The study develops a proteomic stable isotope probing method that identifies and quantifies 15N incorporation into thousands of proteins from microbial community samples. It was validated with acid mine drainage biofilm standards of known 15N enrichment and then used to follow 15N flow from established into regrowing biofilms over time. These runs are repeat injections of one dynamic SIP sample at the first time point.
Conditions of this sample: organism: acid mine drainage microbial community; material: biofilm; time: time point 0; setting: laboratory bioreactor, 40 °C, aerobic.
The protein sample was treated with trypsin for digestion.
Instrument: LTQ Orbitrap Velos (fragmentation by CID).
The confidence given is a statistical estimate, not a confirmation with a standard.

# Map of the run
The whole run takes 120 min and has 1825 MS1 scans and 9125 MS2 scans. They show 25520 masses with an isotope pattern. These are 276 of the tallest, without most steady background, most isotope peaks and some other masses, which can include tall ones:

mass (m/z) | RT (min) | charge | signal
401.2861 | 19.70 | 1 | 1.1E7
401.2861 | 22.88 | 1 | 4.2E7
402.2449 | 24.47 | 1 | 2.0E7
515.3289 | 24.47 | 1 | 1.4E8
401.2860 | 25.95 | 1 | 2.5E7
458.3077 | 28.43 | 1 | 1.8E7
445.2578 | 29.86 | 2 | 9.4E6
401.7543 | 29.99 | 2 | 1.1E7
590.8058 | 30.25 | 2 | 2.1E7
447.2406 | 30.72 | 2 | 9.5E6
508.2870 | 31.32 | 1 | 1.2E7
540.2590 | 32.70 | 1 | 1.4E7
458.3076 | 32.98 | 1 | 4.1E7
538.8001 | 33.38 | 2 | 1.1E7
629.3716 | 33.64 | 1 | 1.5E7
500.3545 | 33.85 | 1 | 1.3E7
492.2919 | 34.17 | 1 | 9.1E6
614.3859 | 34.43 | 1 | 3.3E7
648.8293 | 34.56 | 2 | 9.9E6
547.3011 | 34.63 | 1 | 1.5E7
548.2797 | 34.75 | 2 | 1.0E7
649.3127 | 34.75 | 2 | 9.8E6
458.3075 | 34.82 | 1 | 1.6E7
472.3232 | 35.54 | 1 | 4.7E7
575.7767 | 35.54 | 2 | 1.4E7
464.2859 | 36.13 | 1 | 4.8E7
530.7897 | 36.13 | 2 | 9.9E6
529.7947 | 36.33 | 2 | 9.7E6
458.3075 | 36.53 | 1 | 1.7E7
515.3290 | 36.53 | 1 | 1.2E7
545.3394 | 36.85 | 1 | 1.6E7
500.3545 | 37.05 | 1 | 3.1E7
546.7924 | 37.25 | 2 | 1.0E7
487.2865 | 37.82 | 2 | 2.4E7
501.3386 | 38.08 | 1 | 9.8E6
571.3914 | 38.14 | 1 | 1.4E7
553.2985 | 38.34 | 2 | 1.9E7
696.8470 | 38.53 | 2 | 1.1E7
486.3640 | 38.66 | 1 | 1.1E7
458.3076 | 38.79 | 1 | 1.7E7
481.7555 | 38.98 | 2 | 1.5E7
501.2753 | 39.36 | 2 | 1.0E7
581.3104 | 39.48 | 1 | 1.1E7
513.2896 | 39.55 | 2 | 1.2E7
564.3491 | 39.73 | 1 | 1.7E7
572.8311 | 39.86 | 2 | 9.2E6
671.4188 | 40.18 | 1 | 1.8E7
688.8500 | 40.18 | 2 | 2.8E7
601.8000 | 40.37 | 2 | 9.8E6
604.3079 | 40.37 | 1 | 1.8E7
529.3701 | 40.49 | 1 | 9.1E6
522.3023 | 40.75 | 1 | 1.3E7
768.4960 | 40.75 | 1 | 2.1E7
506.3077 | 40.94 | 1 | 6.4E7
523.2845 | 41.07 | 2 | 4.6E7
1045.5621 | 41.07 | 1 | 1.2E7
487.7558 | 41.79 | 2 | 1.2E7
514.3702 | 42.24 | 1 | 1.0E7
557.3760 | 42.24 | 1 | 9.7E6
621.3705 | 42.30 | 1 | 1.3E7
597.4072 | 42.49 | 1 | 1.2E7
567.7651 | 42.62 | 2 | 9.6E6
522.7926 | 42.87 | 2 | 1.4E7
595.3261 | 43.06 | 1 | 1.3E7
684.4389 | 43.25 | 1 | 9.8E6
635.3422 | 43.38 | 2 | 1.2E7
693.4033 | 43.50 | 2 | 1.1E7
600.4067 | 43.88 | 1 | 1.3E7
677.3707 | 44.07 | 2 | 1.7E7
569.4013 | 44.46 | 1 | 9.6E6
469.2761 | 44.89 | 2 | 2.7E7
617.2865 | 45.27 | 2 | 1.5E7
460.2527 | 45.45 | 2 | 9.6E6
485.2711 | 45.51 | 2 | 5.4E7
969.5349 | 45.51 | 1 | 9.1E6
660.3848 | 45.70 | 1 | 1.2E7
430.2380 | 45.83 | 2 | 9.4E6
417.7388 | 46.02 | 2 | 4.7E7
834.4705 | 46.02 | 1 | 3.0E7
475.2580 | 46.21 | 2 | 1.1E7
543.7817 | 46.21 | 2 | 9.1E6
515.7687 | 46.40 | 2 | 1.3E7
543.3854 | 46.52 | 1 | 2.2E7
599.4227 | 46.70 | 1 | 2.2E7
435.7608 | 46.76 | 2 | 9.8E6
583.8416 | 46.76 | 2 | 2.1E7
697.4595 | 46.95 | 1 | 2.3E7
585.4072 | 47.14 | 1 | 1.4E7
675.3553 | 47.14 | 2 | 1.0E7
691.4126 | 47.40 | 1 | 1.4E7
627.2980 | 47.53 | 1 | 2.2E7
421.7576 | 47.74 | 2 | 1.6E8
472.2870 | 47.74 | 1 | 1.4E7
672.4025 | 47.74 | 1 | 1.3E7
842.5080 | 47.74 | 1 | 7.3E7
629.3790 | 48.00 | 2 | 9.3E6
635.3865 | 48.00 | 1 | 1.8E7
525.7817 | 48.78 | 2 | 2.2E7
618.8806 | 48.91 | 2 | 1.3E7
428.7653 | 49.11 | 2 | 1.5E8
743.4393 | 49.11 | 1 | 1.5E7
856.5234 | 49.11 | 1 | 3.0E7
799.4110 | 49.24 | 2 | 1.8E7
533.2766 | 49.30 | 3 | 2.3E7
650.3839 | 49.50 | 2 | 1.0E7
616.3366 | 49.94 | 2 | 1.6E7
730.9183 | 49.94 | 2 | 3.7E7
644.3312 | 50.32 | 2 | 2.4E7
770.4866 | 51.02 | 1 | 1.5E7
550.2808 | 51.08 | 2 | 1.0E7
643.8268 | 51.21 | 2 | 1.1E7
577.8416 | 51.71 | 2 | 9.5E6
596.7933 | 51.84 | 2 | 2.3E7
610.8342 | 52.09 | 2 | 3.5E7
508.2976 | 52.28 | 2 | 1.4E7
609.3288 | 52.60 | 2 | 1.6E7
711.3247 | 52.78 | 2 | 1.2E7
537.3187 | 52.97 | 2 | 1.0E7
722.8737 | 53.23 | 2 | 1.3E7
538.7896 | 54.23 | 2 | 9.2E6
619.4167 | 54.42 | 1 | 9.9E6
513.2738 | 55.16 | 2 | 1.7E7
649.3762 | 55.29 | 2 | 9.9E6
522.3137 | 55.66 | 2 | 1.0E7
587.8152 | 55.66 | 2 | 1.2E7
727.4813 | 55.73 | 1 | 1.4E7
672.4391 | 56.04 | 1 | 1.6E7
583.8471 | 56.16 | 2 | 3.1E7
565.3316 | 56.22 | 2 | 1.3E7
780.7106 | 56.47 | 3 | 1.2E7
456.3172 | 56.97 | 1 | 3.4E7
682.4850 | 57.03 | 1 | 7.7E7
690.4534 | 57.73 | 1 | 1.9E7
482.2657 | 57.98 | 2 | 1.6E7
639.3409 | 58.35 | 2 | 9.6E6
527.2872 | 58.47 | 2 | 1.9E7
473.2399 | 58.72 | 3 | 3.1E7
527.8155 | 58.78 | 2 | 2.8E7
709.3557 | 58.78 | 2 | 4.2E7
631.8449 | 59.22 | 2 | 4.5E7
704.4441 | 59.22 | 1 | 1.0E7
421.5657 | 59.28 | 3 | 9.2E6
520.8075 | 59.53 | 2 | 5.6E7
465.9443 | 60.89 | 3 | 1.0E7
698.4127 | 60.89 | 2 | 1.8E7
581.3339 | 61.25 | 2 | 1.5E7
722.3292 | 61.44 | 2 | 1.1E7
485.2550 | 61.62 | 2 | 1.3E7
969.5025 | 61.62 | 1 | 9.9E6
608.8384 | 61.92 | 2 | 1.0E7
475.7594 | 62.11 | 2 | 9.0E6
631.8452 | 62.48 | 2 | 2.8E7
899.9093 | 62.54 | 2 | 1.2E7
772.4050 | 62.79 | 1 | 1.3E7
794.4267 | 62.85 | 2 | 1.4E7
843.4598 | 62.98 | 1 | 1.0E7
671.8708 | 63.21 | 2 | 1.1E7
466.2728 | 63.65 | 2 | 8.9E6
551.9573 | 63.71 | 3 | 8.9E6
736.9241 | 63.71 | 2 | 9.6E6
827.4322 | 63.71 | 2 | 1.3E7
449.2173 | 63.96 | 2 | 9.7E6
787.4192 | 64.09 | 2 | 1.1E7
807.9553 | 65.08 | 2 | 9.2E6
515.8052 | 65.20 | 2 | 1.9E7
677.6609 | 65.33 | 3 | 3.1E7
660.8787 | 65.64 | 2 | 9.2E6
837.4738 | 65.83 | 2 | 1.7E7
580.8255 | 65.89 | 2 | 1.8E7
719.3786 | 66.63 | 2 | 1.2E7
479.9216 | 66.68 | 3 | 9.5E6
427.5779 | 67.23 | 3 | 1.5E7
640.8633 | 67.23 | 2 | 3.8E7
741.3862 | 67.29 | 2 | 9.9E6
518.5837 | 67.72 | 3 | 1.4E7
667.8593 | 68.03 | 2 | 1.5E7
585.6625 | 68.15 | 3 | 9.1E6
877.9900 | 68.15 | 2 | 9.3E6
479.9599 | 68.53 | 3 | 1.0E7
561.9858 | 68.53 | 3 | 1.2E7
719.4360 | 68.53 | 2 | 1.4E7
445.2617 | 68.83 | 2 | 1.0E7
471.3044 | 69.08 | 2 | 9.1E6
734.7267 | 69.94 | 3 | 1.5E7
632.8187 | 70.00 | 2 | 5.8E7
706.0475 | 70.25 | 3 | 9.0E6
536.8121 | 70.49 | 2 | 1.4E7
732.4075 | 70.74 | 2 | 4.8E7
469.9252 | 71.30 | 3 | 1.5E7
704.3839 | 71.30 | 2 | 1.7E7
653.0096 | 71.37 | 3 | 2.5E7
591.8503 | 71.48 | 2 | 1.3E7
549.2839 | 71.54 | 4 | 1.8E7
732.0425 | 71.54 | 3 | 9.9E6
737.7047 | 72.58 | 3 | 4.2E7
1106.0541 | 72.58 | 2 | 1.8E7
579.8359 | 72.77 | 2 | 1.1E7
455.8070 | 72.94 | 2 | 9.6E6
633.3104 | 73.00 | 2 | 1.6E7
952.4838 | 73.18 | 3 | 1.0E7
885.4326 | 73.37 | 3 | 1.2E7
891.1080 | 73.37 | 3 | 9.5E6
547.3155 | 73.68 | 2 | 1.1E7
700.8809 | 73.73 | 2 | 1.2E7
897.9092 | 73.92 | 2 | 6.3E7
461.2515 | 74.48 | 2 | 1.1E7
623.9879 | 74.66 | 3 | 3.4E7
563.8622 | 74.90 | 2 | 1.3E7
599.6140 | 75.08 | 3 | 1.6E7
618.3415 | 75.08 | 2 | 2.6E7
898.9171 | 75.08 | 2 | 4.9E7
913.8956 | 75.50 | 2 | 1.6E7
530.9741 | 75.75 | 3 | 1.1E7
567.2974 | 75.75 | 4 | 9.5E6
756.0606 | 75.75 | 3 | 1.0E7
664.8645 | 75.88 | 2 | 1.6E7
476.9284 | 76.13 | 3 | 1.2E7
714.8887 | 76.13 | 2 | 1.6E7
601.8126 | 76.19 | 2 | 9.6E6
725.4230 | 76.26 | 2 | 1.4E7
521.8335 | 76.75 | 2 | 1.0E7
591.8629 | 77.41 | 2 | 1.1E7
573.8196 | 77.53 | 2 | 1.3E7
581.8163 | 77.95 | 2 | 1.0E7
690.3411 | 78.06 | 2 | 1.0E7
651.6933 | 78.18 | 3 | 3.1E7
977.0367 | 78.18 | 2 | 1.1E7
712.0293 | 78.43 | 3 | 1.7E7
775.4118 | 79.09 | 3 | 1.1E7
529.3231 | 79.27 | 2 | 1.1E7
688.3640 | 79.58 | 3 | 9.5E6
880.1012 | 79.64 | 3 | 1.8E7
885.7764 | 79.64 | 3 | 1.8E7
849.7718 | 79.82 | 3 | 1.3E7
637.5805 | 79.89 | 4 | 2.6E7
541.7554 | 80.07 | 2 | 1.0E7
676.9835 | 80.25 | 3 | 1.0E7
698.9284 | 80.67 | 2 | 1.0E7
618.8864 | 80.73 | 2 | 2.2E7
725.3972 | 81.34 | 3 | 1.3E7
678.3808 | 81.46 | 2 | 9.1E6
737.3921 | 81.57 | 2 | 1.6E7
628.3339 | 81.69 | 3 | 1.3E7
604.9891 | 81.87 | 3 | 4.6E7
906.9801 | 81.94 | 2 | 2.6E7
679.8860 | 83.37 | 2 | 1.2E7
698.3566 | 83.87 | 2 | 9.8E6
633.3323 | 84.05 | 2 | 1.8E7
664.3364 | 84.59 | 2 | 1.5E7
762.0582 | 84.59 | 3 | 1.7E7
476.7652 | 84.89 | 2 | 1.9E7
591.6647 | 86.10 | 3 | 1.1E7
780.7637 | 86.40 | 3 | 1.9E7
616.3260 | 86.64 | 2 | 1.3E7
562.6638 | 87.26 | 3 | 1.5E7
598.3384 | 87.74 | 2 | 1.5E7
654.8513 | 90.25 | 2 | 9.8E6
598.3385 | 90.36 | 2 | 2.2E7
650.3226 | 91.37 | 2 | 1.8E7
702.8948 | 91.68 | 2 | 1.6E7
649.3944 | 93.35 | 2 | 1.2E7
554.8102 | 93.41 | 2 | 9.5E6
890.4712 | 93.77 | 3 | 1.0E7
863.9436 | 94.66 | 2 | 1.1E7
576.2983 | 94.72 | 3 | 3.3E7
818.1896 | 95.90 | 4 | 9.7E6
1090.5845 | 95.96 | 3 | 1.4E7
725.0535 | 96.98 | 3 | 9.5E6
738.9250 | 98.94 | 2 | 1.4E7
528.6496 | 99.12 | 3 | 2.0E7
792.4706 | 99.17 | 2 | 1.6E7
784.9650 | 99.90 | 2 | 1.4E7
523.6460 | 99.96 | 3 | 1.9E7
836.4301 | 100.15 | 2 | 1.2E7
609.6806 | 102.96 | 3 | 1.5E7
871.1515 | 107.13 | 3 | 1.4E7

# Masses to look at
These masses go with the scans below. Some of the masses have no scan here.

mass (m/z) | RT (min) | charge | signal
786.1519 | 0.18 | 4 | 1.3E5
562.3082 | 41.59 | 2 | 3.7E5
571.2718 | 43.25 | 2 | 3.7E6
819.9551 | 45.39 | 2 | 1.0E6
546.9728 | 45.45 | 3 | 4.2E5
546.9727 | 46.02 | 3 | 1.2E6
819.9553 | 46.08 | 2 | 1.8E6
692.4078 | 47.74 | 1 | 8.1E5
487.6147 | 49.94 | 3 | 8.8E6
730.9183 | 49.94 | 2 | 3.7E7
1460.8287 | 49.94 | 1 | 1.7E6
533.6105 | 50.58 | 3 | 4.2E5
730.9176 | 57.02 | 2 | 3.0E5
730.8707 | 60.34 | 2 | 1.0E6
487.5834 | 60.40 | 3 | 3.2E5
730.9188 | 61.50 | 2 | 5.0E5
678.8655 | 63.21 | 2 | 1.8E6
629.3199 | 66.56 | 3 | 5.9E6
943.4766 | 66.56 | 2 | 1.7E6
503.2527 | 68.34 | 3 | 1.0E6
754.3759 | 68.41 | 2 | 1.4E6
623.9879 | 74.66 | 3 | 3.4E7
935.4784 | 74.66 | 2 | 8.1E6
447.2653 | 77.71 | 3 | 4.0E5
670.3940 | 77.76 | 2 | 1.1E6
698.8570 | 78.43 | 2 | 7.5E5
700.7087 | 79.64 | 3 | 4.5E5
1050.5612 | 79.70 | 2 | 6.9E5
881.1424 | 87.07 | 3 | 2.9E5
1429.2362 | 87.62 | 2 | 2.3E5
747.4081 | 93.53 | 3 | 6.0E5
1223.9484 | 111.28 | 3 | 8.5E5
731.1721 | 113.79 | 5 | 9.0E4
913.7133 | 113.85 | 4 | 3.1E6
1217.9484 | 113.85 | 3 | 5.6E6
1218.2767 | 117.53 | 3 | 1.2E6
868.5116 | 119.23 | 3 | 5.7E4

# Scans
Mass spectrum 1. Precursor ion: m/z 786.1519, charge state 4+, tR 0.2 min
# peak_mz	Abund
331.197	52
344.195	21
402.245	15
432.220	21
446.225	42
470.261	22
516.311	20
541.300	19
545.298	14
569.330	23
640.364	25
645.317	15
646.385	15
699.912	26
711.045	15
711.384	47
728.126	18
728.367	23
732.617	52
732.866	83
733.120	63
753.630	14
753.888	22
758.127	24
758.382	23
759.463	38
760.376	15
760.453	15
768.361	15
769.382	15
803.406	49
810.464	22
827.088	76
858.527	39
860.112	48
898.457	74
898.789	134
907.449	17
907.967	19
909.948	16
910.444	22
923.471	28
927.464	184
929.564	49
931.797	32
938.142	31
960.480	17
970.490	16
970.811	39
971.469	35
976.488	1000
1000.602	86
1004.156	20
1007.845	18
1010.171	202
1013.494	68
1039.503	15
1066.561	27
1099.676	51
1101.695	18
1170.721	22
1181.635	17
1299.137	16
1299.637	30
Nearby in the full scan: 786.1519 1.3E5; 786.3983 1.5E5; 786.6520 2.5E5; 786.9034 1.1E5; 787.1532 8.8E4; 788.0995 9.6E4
Peak labels: none made
Proposed peptide: none found

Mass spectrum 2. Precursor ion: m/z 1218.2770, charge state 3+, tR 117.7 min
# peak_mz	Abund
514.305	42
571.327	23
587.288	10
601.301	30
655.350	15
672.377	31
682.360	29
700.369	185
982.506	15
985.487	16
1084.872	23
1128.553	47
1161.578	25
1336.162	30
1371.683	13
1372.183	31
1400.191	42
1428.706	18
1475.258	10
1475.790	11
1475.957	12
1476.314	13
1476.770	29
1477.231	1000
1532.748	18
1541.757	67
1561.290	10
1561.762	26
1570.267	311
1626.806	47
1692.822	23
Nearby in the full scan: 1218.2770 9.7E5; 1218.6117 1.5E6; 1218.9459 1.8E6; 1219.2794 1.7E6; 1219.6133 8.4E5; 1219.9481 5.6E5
Peak labels: 514.305 -> b5; 571.327 -> b6; 672.377 -> a7; 682.360 -> b7-H2O; 700.369 -> b7; 982.506 -> b11; 1128.553 -> y33+++; 1161.578 -> y34+++; 1336.162 -> y25++; 1371.683 -> y26++; 1372.183 -> y26++ 13C; 1400.191 -> y27++; 1428.706 -> y28++; 1477.231 -> y29++; 1532.748 -> y30-H2O++; 1541.757 -> y30++; 1561.762 -> y31-NH3++; 1570.267 -> y31++; 1626.806 -> y32++
Proposed peptide: AVVMLGEPGGAYEEQ[+0.9840]VADLITSGGFDKPVAAFISGR, 0.40; or none of these, 0.60

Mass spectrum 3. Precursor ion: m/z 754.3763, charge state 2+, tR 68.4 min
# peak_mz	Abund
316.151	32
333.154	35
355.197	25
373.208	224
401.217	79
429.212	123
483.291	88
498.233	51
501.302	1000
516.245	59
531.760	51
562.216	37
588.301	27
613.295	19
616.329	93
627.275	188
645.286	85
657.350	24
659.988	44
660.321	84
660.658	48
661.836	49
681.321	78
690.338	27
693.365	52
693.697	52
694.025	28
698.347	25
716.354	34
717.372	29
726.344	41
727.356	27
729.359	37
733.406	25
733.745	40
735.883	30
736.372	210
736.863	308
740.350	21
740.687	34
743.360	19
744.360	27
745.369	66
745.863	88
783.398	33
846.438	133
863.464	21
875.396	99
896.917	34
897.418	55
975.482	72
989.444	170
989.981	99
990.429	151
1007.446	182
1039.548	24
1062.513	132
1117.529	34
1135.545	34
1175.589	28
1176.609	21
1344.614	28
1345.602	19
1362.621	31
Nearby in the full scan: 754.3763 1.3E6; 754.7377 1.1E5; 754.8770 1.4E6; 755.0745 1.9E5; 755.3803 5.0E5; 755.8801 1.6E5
Peak labels: 316.151 -> int SEV; 333.154 -> b3; 355.197 -> y3-H2O; 373.208 -> y3; 429.212 -> b4-NH3; 483.291 -> y4-H2O; 501.302 -> y4; 516.245 -> b5-NH3; 531.760 -> y9++; 588.301 -> y10++; 616.329 -> y5; 645.286 -> b6-NH3; 661.836 -> y11++; 681.321 -> b12++; 729.359 -> y6-H2O; 744.360 -> b7-NH3; 745.369 -> parent-H2O++; 745.863 -> parent-NH3++; 846.438 -> y7; 875.396 -> b8-NH3; 975.482 -> y8; 989.444 -> b9-H2O; 990.429 -> b9-NH3; 1007.446 -> b9; 1062.513 -> y9; 1117.529 -> b10-H2O; 1135.545 -> b10; 1175.589 -> y10; 1344.614 -> b12-NH3
Proposed peptide: QGFLSEVMDKPEK, 0.99

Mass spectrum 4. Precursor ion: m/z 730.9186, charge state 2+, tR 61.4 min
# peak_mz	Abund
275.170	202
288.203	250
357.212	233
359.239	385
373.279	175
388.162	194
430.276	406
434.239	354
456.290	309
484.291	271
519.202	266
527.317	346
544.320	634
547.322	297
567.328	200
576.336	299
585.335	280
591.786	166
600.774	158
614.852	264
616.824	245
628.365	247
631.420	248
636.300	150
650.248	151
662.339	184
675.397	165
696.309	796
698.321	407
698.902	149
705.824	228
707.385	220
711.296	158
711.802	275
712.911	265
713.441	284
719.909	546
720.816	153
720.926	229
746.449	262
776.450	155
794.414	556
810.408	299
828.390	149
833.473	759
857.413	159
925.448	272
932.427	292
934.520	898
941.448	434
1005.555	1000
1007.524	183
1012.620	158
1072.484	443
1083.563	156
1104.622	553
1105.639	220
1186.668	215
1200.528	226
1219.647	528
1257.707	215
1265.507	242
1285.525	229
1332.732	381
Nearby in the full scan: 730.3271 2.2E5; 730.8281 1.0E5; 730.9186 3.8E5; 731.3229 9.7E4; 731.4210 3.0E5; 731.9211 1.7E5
Peak labels: 275.170 -> y3; 357.212 -> b3; 527.317 -> b5; 576.336 -> y6; 628.365 -> b6; 675.397 -> y7; 776.450 -> y8; 833.473 -> y9; 934.520 -> y10; 1005.555 -> y11; 1104.622 -> y12; 1186.668 -> b12; 1219.647 -> y13; 1257.707 -> b13; 1332.732 -> y14
Proposed peptide: KLDVATGTVTTVAGK, 0.99

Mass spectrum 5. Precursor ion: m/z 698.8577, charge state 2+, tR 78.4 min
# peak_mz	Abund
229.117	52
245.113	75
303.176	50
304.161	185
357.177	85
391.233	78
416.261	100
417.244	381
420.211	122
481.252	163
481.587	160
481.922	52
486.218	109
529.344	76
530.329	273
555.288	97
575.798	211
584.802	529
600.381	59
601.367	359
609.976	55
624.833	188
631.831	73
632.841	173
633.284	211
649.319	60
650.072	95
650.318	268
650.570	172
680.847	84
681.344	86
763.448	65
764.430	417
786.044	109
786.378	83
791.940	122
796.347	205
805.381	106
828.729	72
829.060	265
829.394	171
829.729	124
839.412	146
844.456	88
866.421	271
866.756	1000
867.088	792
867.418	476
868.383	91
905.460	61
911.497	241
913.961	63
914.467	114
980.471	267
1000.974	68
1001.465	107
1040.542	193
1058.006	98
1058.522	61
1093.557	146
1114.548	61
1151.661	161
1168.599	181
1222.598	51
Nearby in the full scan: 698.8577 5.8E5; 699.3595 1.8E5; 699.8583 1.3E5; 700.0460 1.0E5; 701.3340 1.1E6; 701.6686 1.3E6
Peak labels: 229.117 -> b2; 304.161 -> y2; 357.177 -> b3; 417.244 -> y3; 486.218 -> b4; 530.329 -> y4; 575.798 -> y9-H2O++; 584.802 -> y9++; 601.367 -> y5; 633.284 -> b5; 649.319 -> y10++; 764.430 -> y6; 796.347 -> b6; 911.497 -> y7; 980.471 -> b8; 1040.542 -> y8; 1093.557 -> b9; 1168.599 -> y9; 1222.598 -> b10
Proposed peptide: VEQEFYALIQ[+0.9840]R, 0.98

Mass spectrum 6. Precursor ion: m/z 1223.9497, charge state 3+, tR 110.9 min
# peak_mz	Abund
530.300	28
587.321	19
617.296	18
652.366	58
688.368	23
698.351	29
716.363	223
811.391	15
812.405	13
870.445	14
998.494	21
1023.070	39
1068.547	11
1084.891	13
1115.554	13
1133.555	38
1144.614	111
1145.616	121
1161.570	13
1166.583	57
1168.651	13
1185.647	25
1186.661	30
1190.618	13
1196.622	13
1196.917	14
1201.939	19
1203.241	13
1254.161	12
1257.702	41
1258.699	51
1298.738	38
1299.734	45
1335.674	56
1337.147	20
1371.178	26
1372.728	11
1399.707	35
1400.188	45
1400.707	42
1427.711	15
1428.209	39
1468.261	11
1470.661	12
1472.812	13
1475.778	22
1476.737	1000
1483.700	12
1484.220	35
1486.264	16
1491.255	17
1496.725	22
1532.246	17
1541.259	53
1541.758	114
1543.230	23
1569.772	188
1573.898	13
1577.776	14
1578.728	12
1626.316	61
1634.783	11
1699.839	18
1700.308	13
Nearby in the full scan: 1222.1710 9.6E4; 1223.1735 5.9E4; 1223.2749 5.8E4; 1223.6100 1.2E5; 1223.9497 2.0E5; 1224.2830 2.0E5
Peak labels: 530.300 -> b5; 587.321 -> b6; 652.366 -> b7-CH4SO; 688.368 -> a7; 698.351 -> b7-H2O; 716.363 -> b7; 870.445 -> b9; 998.494 -> b11; 1133.555 -> y33+++; 1161.570 -> b12; 1166.583 -> y34+++; 1335.674 -> y25++; 1371.178 -> y26++; 1399.707 -> y27++; 1428.209 -> y28++; 1476.737 -> y29++; 1483.700 -> b15-CH4SO; 1532.246 -> y30-H2O++; 1541.259 -> y30++; 1541.758 -> y30++ 13C; 1569.772 -> y31++; 1626.316 -> y32++; 1699.839 -> y33++
Proposed peptide: AVVM[+15.9949]LGEPGGAYEEQVADLITSGGFDKPVAAFISGR with an M+2 precursor, 0.90

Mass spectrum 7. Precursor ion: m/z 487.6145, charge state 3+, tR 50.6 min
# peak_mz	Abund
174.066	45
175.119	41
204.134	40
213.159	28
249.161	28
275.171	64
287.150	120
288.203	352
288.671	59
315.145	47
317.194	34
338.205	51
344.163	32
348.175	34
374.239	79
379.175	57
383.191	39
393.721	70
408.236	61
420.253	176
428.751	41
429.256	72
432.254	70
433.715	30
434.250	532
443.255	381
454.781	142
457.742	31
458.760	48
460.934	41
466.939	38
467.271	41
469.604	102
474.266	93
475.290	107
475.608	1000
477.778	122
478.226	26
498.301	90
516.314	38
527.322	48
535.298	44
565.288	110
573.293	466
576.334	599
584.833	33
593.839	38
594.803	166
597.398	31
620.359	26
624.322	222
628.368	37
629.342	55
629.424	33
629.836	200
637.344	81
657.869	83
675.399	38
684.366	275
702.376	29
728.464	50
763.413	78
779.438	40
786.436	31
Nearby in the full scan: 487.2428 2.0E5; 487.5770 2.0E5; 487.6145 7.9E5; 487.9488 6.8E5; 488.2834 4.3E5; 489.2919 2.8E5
The same neutral mass as scan 4, at another charge, but 11 min earlier. Shared peaks include that scan's b5, b6, y3, y6 and y7.
Peak labels: 204.134 -> y2; 275.171 -> y3; 288.671 -> y6++; 338.205 -> y7++; 374.239 -> y4; 393.721 -> b8++; 408.236 -> y9-H2O++; 434.250 -> b9-H2O++; 443.255 -> b9++; 458.760 -> y10-H2O++; 475.290 -> y5; 527.322 -> b5; 535.298 -> b11-H2O++; 576.334 -> y6; 584.833 -> b12-H2O++; 593.839 -> b12++; 628.368 -> b6; 657.869 -> b14++; 675.399 -> y7; 786.436 -> b8
Proposed peptide: KLDVATGTVTTVAGK, 0.99

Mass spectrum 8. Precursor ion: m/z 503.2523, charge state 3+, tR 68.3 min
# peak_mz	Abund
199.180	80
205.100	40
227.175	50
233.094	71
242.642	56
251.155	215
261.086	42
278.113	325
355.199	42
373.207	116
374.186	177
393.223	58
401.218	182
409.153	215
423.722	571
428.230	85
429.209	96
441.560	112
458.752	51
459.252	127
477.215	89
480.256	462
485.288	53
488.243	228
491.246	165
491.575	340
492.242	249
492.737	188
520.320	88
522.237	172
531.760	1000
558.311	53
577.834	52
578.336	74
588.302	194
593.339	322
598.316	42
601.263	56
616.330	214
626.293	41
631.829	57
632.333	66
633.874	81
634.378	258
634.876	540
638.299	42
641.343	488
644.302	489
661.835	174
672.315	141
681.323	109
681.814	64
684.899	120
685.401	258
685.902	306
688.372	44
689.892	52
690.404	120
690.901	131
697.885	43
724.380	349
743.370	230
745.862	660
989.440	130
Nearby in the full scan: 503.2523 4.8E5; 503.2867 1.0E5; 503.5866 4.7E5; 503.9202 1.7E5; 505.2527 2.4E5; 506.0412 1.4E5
Same neutral mass as scan 3, at another charge and at about the same time. Recurring here: that scan's b12++, y3, y5, y9++, y10++ and y11++.
Peak labels: 242.642 -> y4-NH3++; 251.155 -> y4++; 355.199 -> y3-H2O; 373.207 -> y3; 374.186 -> y6++; 423.722 -> y7++; 428.230 -> b4-H2O; 429.209 -> b4-NH3; 441.560 -> y11+++; 488.243 -> y8++; 531.760 -> y9++; 588.302 -> y10++; 598.316 -> y5-H2O; 616.330 -> y5; 644.302 -> b6-H2O; 661.835 -> y11++; 672.315 -> b12-H2O++; 681.323 -> b12++; 743.370 -> b7-H2O; 989.440 -> b9-H2O
Proposed peptide: QGFLSEVMDKPEK, 0.99

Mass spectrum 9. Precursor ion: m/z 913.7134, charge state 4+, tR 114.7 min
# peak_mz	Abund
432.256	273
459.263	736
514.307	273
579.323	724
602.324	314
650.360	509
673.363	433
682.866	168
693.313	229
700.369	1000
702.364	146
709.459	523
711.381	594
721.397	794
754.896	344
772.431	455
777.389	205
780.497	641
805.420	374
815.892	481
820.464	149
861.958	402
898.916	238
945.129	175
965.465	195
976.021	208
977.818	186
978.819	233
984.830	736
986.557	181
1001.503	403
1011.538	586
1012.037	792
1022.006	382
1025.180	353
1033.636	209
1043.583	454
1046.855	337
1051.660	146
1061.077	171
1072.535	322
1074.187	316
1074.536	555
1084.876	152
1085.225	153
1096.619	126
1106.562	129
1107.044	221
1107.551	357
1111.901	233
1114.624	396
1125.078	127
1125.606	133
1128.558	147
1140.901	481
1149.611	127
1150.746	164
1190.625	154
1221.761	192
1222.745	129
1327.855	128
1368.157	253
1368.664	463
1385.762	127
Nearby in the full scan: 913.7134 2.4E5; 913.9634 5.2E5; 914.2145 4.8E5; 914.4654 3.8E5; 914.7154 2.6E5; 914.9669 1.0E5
Peak labels: 432.256 -> y4; 459.263 -> y9++; 514.307 -> b5; 579.323 -> y5; 650.360 -> y6; 682.866 -> y13++; 700.369 -> b7; 702.364 -> y14-H2O++; 711.381 -> y14++; 721.397 -> y7; 754.896 -> y15++; 805.420 -> y16++; 820.464 -> y8; 861.958 -> y17++; 976.021 -> y19++; 984.830 -> y29+++; 1011.538 -> y20++; 1012.037 -> y20++ 13C; 1046.855 -> y31+++; 1061.077 -> y21++; 1368.157 -> b27++; 1368.664 -> b27++ 13C
Proposed peptide: AVVMLGEPGGAYEEQVADLITSGGFDKPVAAFISGR, 0.90

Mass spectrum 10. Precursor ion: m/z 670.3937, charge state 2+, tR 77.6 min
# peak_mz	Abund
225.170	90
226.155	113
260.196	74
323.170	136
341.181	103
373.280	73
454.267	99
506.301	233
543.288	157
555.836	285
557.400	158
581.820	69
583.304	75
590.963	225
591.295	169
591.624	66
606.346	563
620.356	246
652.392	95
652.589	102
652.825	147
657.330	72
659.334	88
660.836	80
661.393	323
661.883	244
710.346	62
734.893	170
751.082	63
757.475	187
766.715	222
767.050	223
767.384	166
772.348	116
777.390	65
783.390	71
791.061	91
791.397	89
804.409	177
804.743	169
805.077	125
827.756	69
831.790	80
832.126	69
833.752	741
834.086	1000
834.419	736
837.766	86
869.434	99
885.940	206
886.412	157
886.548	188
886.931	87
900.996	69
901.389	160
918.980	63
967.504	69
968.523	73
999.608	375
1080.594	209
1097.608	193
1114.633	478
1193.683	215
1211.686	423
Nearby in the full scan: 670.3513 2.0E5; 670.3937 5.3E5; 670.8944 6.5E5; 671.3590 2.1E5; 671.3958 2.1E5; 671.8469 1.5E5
Peak labels: 226.155 -> b2; 260.196 -> y2; 323.170 -> b3-H2O; 341.181 -> b3; 373.280 -> y3; 454.267 -> b4; 557.400 -> y5; 583.304 -> b5; 606.346 -> y11++; 661.393 -> parent-H2O++; 661.883 -> parent-NH3++; 757.475 -> y7; 783.390 -> b7; 967.504 -> b9; 999.608 -> y9; 1080.594 -> b10; 1097.608 -> y10-NH3; 1114.633 -> y10; 1193.683 -> b11; 1211.686 -> y11
Proposed peptide: KPDIEAELALLK, 0.99

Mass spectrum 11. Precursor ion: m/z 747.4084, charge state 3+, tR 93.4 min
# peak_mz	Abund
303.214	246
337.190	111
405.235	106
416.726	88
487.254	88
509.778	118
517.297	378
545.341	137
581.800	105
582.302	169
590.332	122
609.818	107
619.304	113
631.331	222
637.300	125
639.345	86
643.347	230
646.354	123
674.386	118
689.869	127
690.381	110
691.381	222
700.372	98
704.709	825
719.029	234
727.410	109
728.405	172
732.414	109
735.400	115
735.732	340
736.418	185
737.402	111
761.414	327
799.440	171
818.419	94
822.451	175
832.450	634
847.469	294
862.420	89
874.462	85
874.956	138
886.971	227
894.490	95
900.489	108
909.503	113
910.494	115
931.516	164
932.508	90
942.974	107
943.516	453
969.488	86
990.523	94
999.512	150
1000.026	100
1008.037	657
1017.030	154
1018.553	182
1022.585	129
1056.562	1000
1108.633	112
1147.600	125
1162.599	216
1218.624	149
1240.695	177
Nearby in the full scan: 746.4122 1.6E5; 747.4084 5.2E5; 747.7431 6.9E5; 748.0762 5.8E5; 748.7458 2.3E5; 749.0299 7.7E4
Peak labels: 303.214 -> y2; 337.190 -> b3-H2O; 416.726 -> y7++; 509.778 -> y9++; 545.341 -> y4; 609.818 -> y11++; 646.354 -> b12-H2O++; 674.386 -> y5; 704.709 -> y19+++; 761.414 -> y6; 822.451 -> y15++; 832.450 -> y7; 886.971 -> y16++; 909.503 -> b8; 931.516 -> y8; 943.516 -> y17++; 999.512 -> y18-NH3++; 1008.037 -> y18++; 1018.553 -> y9; 1022.585 -> b9; 1056.562 -> y19++; 1147.600 -> y10; 1218.624 -> y11
Proposed peptide: KPELEAQLIAESVASQ[+0.9840]LEKR, 0.99

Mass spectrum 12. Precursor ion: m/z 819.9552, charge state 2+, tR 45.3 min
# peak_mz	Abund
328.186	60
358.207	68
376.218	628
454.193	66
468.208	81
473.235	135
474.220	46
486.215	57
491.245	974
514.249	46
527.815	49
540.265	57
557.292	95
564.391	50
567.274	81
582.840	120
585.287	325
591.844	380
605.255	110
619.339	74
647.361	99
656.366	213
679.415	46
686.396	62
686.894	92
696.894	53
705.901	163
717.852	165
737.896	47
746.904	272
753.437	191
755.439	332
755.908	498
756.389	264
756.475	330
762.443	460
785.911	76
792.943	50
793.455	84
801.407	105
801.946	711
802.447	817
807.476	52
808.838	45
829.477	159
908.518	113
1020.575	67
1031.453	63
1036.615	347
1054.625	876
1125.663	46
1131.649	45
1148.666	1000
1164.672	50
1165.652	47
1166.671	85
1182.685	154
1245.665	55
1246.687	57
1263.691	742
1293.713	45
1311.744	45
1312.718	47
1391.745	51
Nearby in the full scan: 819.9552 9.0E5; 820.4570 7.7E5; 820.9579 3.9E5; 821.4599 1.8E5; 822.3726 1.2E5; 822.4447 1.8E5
Peak labels: 328.186 -> b3; 358.207 -> y4-H2O; 376.218 -> y4; 473.235 -> y5-H2O; 474.220 -> y5-NH3; 491.245 -> y5; 514.249 -> b5; 527.815 -> y10++; 557.292 -> a6; 567.274 -> b6-H2O; 582.840 -> y12-H2O++; 585.287 -> b6; 591.844 -> y12++; 619.339 -> y6; 647.361 -> y13-H2O++; 656.366 -> y13++; 679.415 -> int PKPLKN[+0.9840]; 696.894 -> y14-H2O++; 705.901 -> y14++; 737.896 -> b15-H2O++; 746.904 -> b15++; 753.437 -> y15-H2O++; 762.443 -> y15++; 829.477 -> y8; 1020.575 -> b10; 1036.615 -> y10-H2O; 1054.625 -> y10; 1125.663 -> y11; 1131.649 -> b11-NH3; 1148.666 -> b11; 1164.672 -> y12-H2O; 1165.652 -> y12-NH3; 1182.685 -> y12; 1263.691 -> b12; 1293.713 -> y13-H2O; 1391.745 -> b14
Proposed peptide: DLVEGAPKPLKN[+0.9840]GATK, 0.99

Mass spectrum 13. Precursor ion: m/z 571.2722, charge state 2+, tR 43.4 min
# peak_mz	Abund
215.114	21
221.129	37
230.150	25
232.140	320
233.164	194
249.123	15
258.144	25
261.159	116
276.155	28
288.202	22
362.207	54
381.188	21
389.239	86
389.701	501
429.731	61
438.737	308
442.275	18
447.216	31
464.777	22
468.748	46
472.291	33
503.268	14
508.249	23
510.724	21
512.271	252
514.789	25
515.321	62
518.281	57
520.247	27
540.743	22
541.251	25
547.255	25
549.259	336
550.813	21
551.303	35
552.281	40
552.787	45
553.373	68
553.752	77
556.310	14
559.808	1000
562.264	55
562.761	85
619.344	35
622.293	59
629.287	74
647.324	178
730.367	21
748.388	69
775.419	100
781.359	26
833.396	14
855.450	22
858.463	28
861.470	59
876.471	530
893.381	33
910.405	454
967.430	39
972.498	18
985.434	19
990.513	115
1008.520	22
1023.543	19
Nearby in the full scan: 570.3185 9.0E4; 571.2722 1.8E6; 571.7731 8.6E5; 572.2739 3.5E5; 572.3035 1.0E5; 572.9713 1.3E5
Peak labels: none made
Proposed peptide: unknown

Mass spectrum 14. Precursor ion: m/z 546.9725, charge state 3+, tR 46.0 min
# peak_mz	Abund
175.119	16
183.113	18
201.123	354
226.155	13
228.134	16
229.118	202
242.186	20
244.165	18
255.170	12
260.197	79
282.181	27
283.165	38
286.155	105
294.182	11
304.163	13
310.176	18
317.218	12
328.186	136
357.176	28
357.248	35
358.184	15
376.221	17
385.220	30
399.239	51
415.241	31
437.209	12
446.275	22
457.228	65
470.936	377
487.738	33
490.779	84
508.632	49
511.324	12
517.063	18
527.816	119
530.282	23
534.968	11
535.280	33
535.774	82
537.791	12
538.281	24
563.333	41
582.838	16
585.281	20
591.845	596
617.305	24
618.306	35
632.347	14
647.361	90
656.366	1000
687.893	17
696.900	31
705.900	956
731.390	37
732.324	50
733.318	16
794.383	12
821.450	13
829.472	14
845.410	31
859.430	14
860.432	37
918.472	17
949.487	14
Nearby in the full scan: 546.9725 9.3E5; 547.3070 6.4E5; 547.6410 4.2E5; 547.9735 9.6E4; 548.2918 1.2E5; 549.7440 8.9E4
Same neutral mass as scan 12, in a different charge state. Shared peaks include that scan's b3, b6, y4, y8, y10++, y12++, y13++ and y14++.
Peak labels: 201.123 -> a2; 226.155 -> int PK; 229.118 -> b2; 242.186 -> int LK; 310.176 -> y6++; 328.186 -> b3; 357.176 -> int VEGA; 376.221 -> y4; 415.241 -> y8++; 457.228 -> b4; 470.936 -> y14+++; 508.632 -> y15+++; 527.816 -> y10++; 563.333 -> y11++; 582.838 -> y12-H2O++; 585.281 -> b6; 591.845 -> y12++; 632.347 -> b12++; 647.361 -> y13-H2O++; 656.366 -> y13++; 696.900 -> y14-H2O++; 705.900 -> y14++; 829.472 -> y8
Proposed peptide: DLVEGAPKPLKN[+0.9840]GATK, 0.90

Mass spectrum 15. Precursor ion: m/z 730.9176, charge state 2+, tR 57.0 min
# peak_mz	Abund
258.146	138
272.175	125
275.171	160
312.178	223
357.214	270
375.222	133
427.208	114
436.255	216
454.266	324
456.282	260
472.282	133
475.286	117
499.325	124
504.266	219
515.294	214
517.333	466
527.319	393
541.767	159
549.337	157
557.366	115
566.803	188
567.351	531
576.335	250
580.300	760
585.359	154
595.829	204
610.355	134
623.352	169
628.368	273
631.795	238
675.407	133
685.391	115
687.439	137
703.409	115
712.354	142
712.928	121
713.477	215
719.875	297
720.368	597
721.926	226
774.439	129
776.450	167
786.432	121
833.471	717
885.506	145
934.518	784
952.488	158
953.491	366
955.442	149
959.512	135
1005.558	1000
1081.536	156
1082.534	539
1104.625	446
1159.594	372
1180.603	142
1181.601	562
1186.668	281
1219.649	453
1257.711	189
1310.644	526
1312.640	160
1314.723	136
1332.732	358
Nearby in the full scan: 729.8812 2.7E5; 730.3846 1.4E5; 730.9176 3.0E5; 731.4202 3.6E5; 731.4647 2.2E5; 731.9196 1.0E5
Same neutral mass as scan 7, in a different charge state, but 6 min later. Shared peaks include scan 7's b5, b6, b8, y3, y5, y6 and y7.
Peak labels: 258.146 -> y3-NH3; 275.171 -> y3; 357.214 -> b3; 456.282 -> b4; 475.286 -> y5; 499.325 -> a5; 527.319 -> b5; 576.335 -> y6; 610.355 -> b6-H2O; 628.368 -> b6; 675.407 -> y7; 685.391 -> b7; 776.450 -> y8; 786.432 -> b8; 833.471 -> y9; 885.506 -> b9; 934.518 -> y10; 1005.558 -> y11; 1104.625 -> y12; 1186.668 -> b12; 1219.649 -> y13; 1257.711 -> b13; 1314.723 -> b14; 1332.732 -> y14
Proposed peptide: KLDVATGTVTTVAGK, 0.99

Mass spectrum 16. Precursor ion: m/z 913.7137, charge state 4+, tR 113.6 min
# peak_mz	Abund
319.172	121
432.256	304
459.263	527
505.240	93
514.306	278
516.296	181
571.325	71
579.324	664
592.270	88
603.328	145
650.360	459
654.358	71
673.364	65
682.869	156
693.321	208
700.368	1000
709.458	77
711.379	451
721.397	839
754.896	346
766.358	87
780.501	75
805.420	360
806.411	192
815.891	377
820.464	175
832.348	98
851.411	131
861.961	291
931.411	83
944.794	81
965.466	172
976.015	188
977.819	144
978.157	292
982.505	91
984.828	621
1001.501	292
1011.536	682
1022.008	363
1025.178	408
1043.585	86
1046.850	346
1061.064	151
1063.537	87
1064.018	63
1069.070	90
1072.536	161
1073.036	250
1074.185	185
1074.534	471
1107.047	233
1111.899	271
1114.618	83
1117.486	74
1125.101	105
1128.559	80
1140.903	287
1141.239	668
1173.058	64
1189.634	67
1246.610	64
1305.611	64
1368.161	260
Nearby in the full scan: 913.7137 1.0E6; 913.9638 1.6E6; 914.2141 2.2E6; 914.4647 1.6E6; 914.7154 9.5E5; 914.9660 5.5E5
The same precursor as scan 9. Shared peaks include scan 9's y15++, y16++, y17++, y19++, y20++, y21++, y29+++ and y31+++.
Peak labels: 319.172 -> y3; 432.256 -> y4; 459.263 -> y9++; 514.306 -> b5; 571.325 -> b6; 579.324 -> y5; 650.360 -> y6; 654.358 -> y12++; 682.869 -> y13++; 700.368 -> b7; 711.379 -> y14++; 721.397 -> y7; 754.896 -> y15++; 805.420 -> y16++; 820.464 -> y8; 861.961 -> y17++; 976.015 -> y19++; 982.505 -> b11; 984.828 -> y29+++; 1011.536 -> y20++; 1046.850 -> y31+++; 1061.064 -> y21++; 1125.101 -> y22++; 1368.161 -> b27++
Proposed peptide: AVVMLGEPGGAYEEQVADLITSGGFDKPVAAFISGR, 0.99

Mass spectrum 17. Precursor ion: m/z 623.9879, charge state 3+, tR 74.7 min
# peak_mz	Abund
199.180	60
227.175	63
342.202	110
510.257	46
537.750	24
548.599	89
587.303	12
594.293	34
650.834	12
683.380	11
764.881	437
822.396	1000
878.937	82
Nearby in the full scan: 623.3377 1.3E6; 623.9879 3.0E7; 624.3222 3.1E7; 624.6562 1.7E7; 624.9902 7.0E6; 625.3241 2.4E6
Peak labels: 199.180 -> a2; 227.175 -> b2; 342.202 -> b3; 510.257 -> y13+++; 537.750 -> y9++; 548.599 -> y14+++; 594.293 -> y10++; 650.834 -> y11++; 683.380 -> b6; 764.881 -> y13++; 822.396 -> y14++; 878.937 -> y15++
Proposed peptide: ILDPMIIGEEHYNVAR, 0.90

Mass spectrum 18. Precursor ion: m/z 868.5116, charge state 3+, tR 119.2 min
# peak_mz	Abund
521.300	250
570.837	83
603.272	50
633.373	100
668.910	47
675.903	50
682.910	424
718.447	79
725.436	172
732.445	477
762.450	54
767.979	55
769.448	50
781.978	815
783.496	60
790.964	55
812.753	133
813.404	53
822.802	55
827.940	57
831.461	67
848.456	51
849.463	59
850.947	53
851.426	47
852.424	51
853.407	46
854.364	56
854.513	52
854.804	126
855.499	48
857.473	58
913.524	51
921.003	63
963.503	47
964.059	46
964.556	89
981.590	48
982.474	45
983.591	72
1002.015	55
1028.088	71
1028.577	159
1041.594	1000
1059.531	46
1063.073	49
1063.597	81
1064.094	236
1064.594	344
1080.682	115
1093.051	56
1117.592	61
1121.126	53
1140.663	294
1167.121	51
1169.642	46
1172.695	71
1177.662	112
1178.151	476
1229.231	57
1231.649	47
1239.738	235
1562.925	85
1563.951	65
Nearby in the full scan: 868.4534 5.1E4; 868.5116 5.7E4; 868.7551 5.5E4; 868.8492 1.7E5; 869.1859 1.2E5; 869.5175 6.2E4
Peak labels: 521.300 -> y9++; 570.837 -> y10++; 633.373 -> b12++; 682.910 -> b13++; 732.445 -> b14++; 762.450 -> y14++; 781.978 -> b15++; 831.461 -> y7; 964.556 -> b9-NH3; 981.590 -> b9; 1041.594 -> y9; 1080.682 -> b10; 1140.663 -> y10; 1172.695 -> b22++; 1229.231 -> b23++; 1239.738 -> y11; 1562.925 -> b15
Proposed peptide: VILKDLADIVGQVVVPIQNVTELK, 0.90

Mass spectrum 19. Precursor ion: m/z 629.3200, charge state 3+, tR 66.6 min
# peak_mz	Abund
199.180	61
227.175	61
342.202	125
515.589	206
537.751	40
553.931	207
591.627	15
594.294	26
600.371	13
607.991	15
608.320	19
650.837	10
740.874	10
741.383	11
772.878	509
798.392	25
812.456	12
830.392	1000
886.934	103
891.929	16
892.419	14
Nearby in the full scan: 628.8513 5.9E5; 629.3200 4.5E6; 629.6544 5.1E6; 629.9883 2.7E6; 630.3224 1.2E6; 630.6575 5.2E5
Relative to scan 17, the neutral mass is about 16.00 Da heavier. The peaks in common include that scan's b2, b3, y9++, y10++ and y11++. Shifted by that mass, divided by the ion's charge: that scan's y13++ to 772.878, y13+++ to 515.589, y14++ to 830.392, y14+++ to 553.931, y15++ to 886.934.
Peak labels: 199.180 -> a2; 227.175 -> b2; 342.202 -> b3; 515.589 -> y13+++; 537.751 -> y9++; 553.931 -> y14+++; 591.627 -> y15+++; 594.294 -> y10++; 607.991 -> parent-CH4SO+++; 608.320 -> parent-CH4SO+++ 13C; 650.837 -> y11++; 740.874 -> y13-CH4SO++; 772.878 -> y13++; 798.392 -> y14-CH4SO++; 812.456 -> b7; 830.392 -> y14++; 886.934 -> y15++
Proposed peptide: ILDPM[+15.9949]IIGEEHYNVAR, 0.90

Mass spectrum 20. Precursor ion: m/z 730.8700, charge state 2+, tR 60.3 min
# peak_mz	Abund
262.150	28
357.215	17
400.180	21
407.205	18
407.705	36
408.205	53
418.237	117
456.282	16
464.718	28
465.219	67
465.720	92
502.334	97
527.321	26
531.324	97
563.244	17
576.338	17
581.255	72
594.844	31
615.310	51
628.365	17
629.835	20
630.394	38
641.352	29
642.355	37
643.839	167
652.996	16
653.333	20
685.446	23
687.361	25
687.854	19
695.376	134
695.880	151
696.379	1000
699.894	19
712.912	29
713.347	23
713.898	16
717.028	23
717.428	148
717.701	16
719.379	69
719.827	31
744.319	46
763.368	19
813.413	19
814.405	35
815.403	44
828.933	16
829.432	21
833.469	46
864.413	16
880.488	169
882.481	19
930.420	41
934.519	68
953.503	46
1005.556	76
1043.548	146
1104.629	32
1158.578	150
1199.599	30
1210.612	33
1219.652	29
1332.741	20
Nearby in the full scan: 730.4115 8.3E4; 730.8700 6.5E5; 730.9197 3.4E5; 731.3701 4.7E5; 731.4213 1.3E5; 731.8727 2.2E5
Peak labels: 262.150 -> y2; 357.215 -> int SVLG; 400.180 -> b4-H2O; 418.237 -> y4; 531.324 -> y5; 563.244 -> b5-H2O; 581.255 -> b5; 630.394 -> y6; 643.839 -> y11++; 687.361 -> y12++; 717.428 -> y7; 744.319 -> b6; 880.488 -> y8; 930.420 -> b8; 1043.548 -> y9; 1158.578 -> y10; 1199.599 -> b11
Proposed peptide: SSKDYYSVLGVSR, 0.99

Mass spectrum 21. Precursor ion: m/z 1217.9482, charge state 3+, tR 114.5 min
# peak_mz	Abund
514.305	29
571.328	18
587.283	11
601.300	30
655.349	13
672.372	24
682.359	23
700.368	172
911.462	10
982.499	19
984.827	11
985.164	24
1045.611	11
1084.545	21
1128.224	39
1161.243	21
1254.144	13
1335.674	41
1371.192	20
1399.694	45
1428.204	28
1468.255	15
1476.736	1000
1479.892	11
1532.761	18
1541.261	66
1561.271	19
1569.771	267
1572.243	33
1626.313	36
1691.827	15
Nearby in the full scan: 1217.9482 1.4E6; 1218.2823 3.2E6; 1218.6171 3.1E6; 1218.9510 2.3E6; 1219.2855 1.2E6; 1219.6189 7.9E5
Same neutral mass as scan 16, at another charge. Shared peaks include that scan's b5, b6, b7 and b11.
Peak labels: 514.305 -> b5; 571.328 -> b6; 672.372 -> a7; 682.359 -> b7-H2O; 700.368 -> b7; 911.462 -> b10; 982.499 -> b11; 1045.611 -> y10; 1128.224 -> y33+++; 1161.243 -> y34+++; 1254.144 -> y24++; 1335.674 -> y25++; 1371.192 -> y26++; 1399.694 -> y27++; 1428.204 -> y28++; 1476.736 -> y29++; 1532.761 -> y30-NH3++; 1541.261 -> y30++; 1561.271 -> y31-NH3++; 1569.771 -> y31++; 1626.313 -> y32++; 1691.827 -> y33++
Proposed peptide: AVVMLGEPGGAYEEQVADLITSGGFDKPVAAFISGR, 0.90

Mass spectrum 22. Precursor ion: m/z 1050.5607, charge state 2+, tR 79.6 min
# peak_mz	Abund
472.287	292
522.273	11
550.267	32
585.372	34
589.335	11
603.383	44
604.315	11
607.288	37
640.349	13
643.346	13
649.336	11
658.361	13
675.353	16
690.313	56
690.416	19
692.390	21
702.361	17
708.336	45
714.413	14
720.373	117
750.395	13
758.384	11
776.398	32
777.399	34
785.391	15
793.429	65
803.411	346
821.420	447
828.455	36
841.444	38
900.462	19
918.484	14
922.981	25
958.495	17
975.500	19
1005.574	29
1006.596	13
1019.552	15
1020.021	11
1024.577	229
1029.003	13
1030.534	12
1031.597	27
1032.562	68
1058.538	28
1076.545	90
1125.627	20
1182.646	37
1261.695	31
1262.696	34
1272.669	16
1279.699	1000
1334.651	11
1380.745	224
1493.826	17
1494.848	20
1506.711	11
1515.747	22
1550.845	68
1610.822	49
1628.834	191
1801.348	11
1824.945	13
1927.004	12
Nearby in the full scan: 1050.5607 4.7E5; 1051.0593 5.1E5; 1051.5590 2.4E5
Peak labels: 472.287 -> y4; 522.273 -> a5; 550.267 -> b5; 585.372 -> y5; 607.288 -> b6; 640.349 -> y12++; 702.361 -> b7-H2O; 714.413 -> y6; 720.373 -> b7; 793.429 -> a8; 803.411 -> b8-H2O; 821.420 -> b8; 828.455 -> y7; 841.444 -> y16++; 900.462 -> b9-H2O; 918.484 -> b9; 922.981 -> y17++; 958.495 -> y18++; 975.500 -> b10; 1024.577 -> y9; 1058.538 -> b11-H2O; 1076.545 -> b11; 1125.627 -> y10; 1182.646 -> y11; 1261.695 -> y12-H2O; 1262.696 -> y12-H2O 13C; 1272.669 -> b13; 1279.699 -> y12; 1380.745 -> y13; 1493.826 -> y14; 1515.747 -> b15; 1550.845 -> y15; 1610.822 -> b16-H2O; 1628.834 -> b16; 1824.945 -> b18
Proposed peptide: ALAYMGLTPGTPVNEIPVTR, 0.99

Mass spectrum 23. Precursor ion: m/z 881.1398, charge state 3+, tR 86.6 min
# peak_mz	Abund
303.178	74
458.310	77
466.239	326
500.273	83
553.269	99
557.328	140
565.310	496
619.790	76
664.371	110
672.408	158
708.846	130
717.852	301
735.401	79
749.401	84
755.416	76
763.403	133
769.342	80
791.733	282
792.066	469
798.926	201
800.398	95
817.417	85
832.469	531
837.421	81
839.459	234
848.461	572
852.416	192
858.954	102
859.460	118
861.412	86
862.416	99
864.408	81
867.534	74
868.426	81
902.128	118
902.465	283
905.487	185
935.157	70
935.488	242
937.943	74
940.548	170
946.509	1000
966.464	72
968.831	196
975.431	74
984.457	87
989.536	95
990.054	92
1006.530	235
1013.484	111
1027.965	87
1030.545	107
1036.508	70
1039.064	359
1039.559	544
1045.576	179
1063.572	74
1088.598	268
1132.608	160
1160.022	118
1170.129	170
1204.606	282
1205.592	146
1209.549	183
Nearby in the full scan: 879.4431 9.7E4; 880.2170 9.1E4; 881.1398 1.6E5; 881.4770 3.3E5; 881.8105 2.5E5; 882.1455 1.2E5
Peak labels: 303.178 -> y3; 466.239 -> y4; 565.310 -> y5; 664.371 -> y6; 708.846 -> y14-NH3++; 755.416 -> b15++; 798.926 -> b16++; 832.469 -> y8; 839.459 -> b17-H2O++; 848.461 -> b17++; 867.534 -> b9; 905.487 -> b18++; 946.509 -> y9; 989.536 -> b20++; 1030.545 -> b21-NH3++; 1039.064 -> b21++; 1039.559 -> b21++ 13C; 1045.576 -> y10; 1088.598 -> b22++; 1132.608 -> y11; 1170.129 -> b23++
Proposed peptide: KIVAADAVVILDDDASVNPAVVYGAR, 0.90

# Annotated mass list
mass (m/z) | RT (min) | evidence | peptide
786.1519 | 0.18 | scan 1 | unassigned
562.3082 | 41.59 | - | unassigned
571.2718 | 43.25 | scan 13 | unassigned
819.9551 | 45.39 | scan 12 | DLVEGAPKPLKN[+0.9840]GATK
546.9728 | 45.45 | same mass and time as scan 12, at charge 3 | DLVEGAPKPLKN[+0.9840]GATK
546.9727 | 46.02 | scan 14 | DLVEGAPKPLKN[+0.9840]GATK
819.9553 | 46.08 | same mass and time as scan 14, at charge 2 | DLVEGAPKPLKN[+0.9840]GATK
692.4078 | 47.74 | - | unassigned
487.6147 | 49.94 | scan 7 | KLDVATGTVTTVAGK
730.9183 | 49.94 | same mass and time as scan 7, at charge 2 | KLDVATGTVTTVAGK
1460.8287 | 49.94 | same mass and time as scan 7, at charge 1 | KLDVATGTVTTVAGK
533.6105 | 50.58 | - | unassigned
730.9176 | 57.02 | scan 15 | KLDVATGTVTTVAGK
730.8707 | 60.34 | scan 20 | SSKDYYSVLGVSR
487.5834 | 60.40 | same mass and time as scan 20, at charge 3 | SSKDYYSVLGVSR
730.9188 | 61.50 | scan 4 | KLDVATGTVTTVAGK
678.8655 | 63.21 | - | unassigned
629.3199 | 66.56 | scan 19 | ILDPM[+15.9949]IIGEEHYNVAR
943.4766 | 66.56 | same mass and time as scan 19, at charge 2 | ILDPM[+15.9949]IIGEEHYNVAR
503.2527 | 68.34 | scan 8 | QGFLSEVMDKPEK
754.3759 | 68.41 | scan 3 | QGFLSEVMDKPEK
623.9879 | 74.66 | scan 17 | ILDPMIIGEEHYNVAR
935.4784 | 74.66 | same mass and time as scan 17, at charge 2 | ILDPMIIGEEHYNVAR
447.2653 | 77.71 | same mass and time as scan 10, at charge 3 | KPDIEAELALLK
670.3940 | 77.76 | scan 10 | KPDIEAELALLK
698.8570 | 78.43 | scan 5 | VEQEFYALIQ[+0.9840]R
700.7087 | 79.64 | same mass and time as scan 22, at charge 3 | ALAYMGLTPGTPVNEIPVTR
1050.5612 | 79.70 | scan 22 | ALAYMGLTPGTPVNEIPVTR
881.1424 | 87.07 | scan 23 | KIVAADAVVILDDDASVNPAVVYGAR
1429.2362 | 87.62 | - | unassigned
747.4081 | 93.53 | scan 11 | KPELEAQLIAESVASQ[+0.9840]LEKR
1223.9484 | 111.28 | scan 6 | AVVM[+15.9949]LGEPGGAYEEQVADLITSGGFDKPVAAFISGR with an M+2 precursor
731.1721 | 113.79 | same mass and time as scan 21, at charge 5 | AVVMLGEPGGAYEEQVADLITSGGFDKPVAAFISGR
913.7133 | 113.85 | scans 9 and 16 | AVVMLGEPGGAYEEQVADLITSGGFDKPVAAFISGR
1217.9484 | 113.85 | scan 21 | AVVMLGEPGGAYEEQVADLITSGGFDKPVAAFISGR
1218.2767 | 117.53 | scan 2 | AVVMLGEPGGAYEEQ[+0.9840]VADLITSGGFDKPVAAFISGR (only a guess)
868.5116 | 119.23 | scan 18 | VILKDLADIVGQVVVPIQNVTELK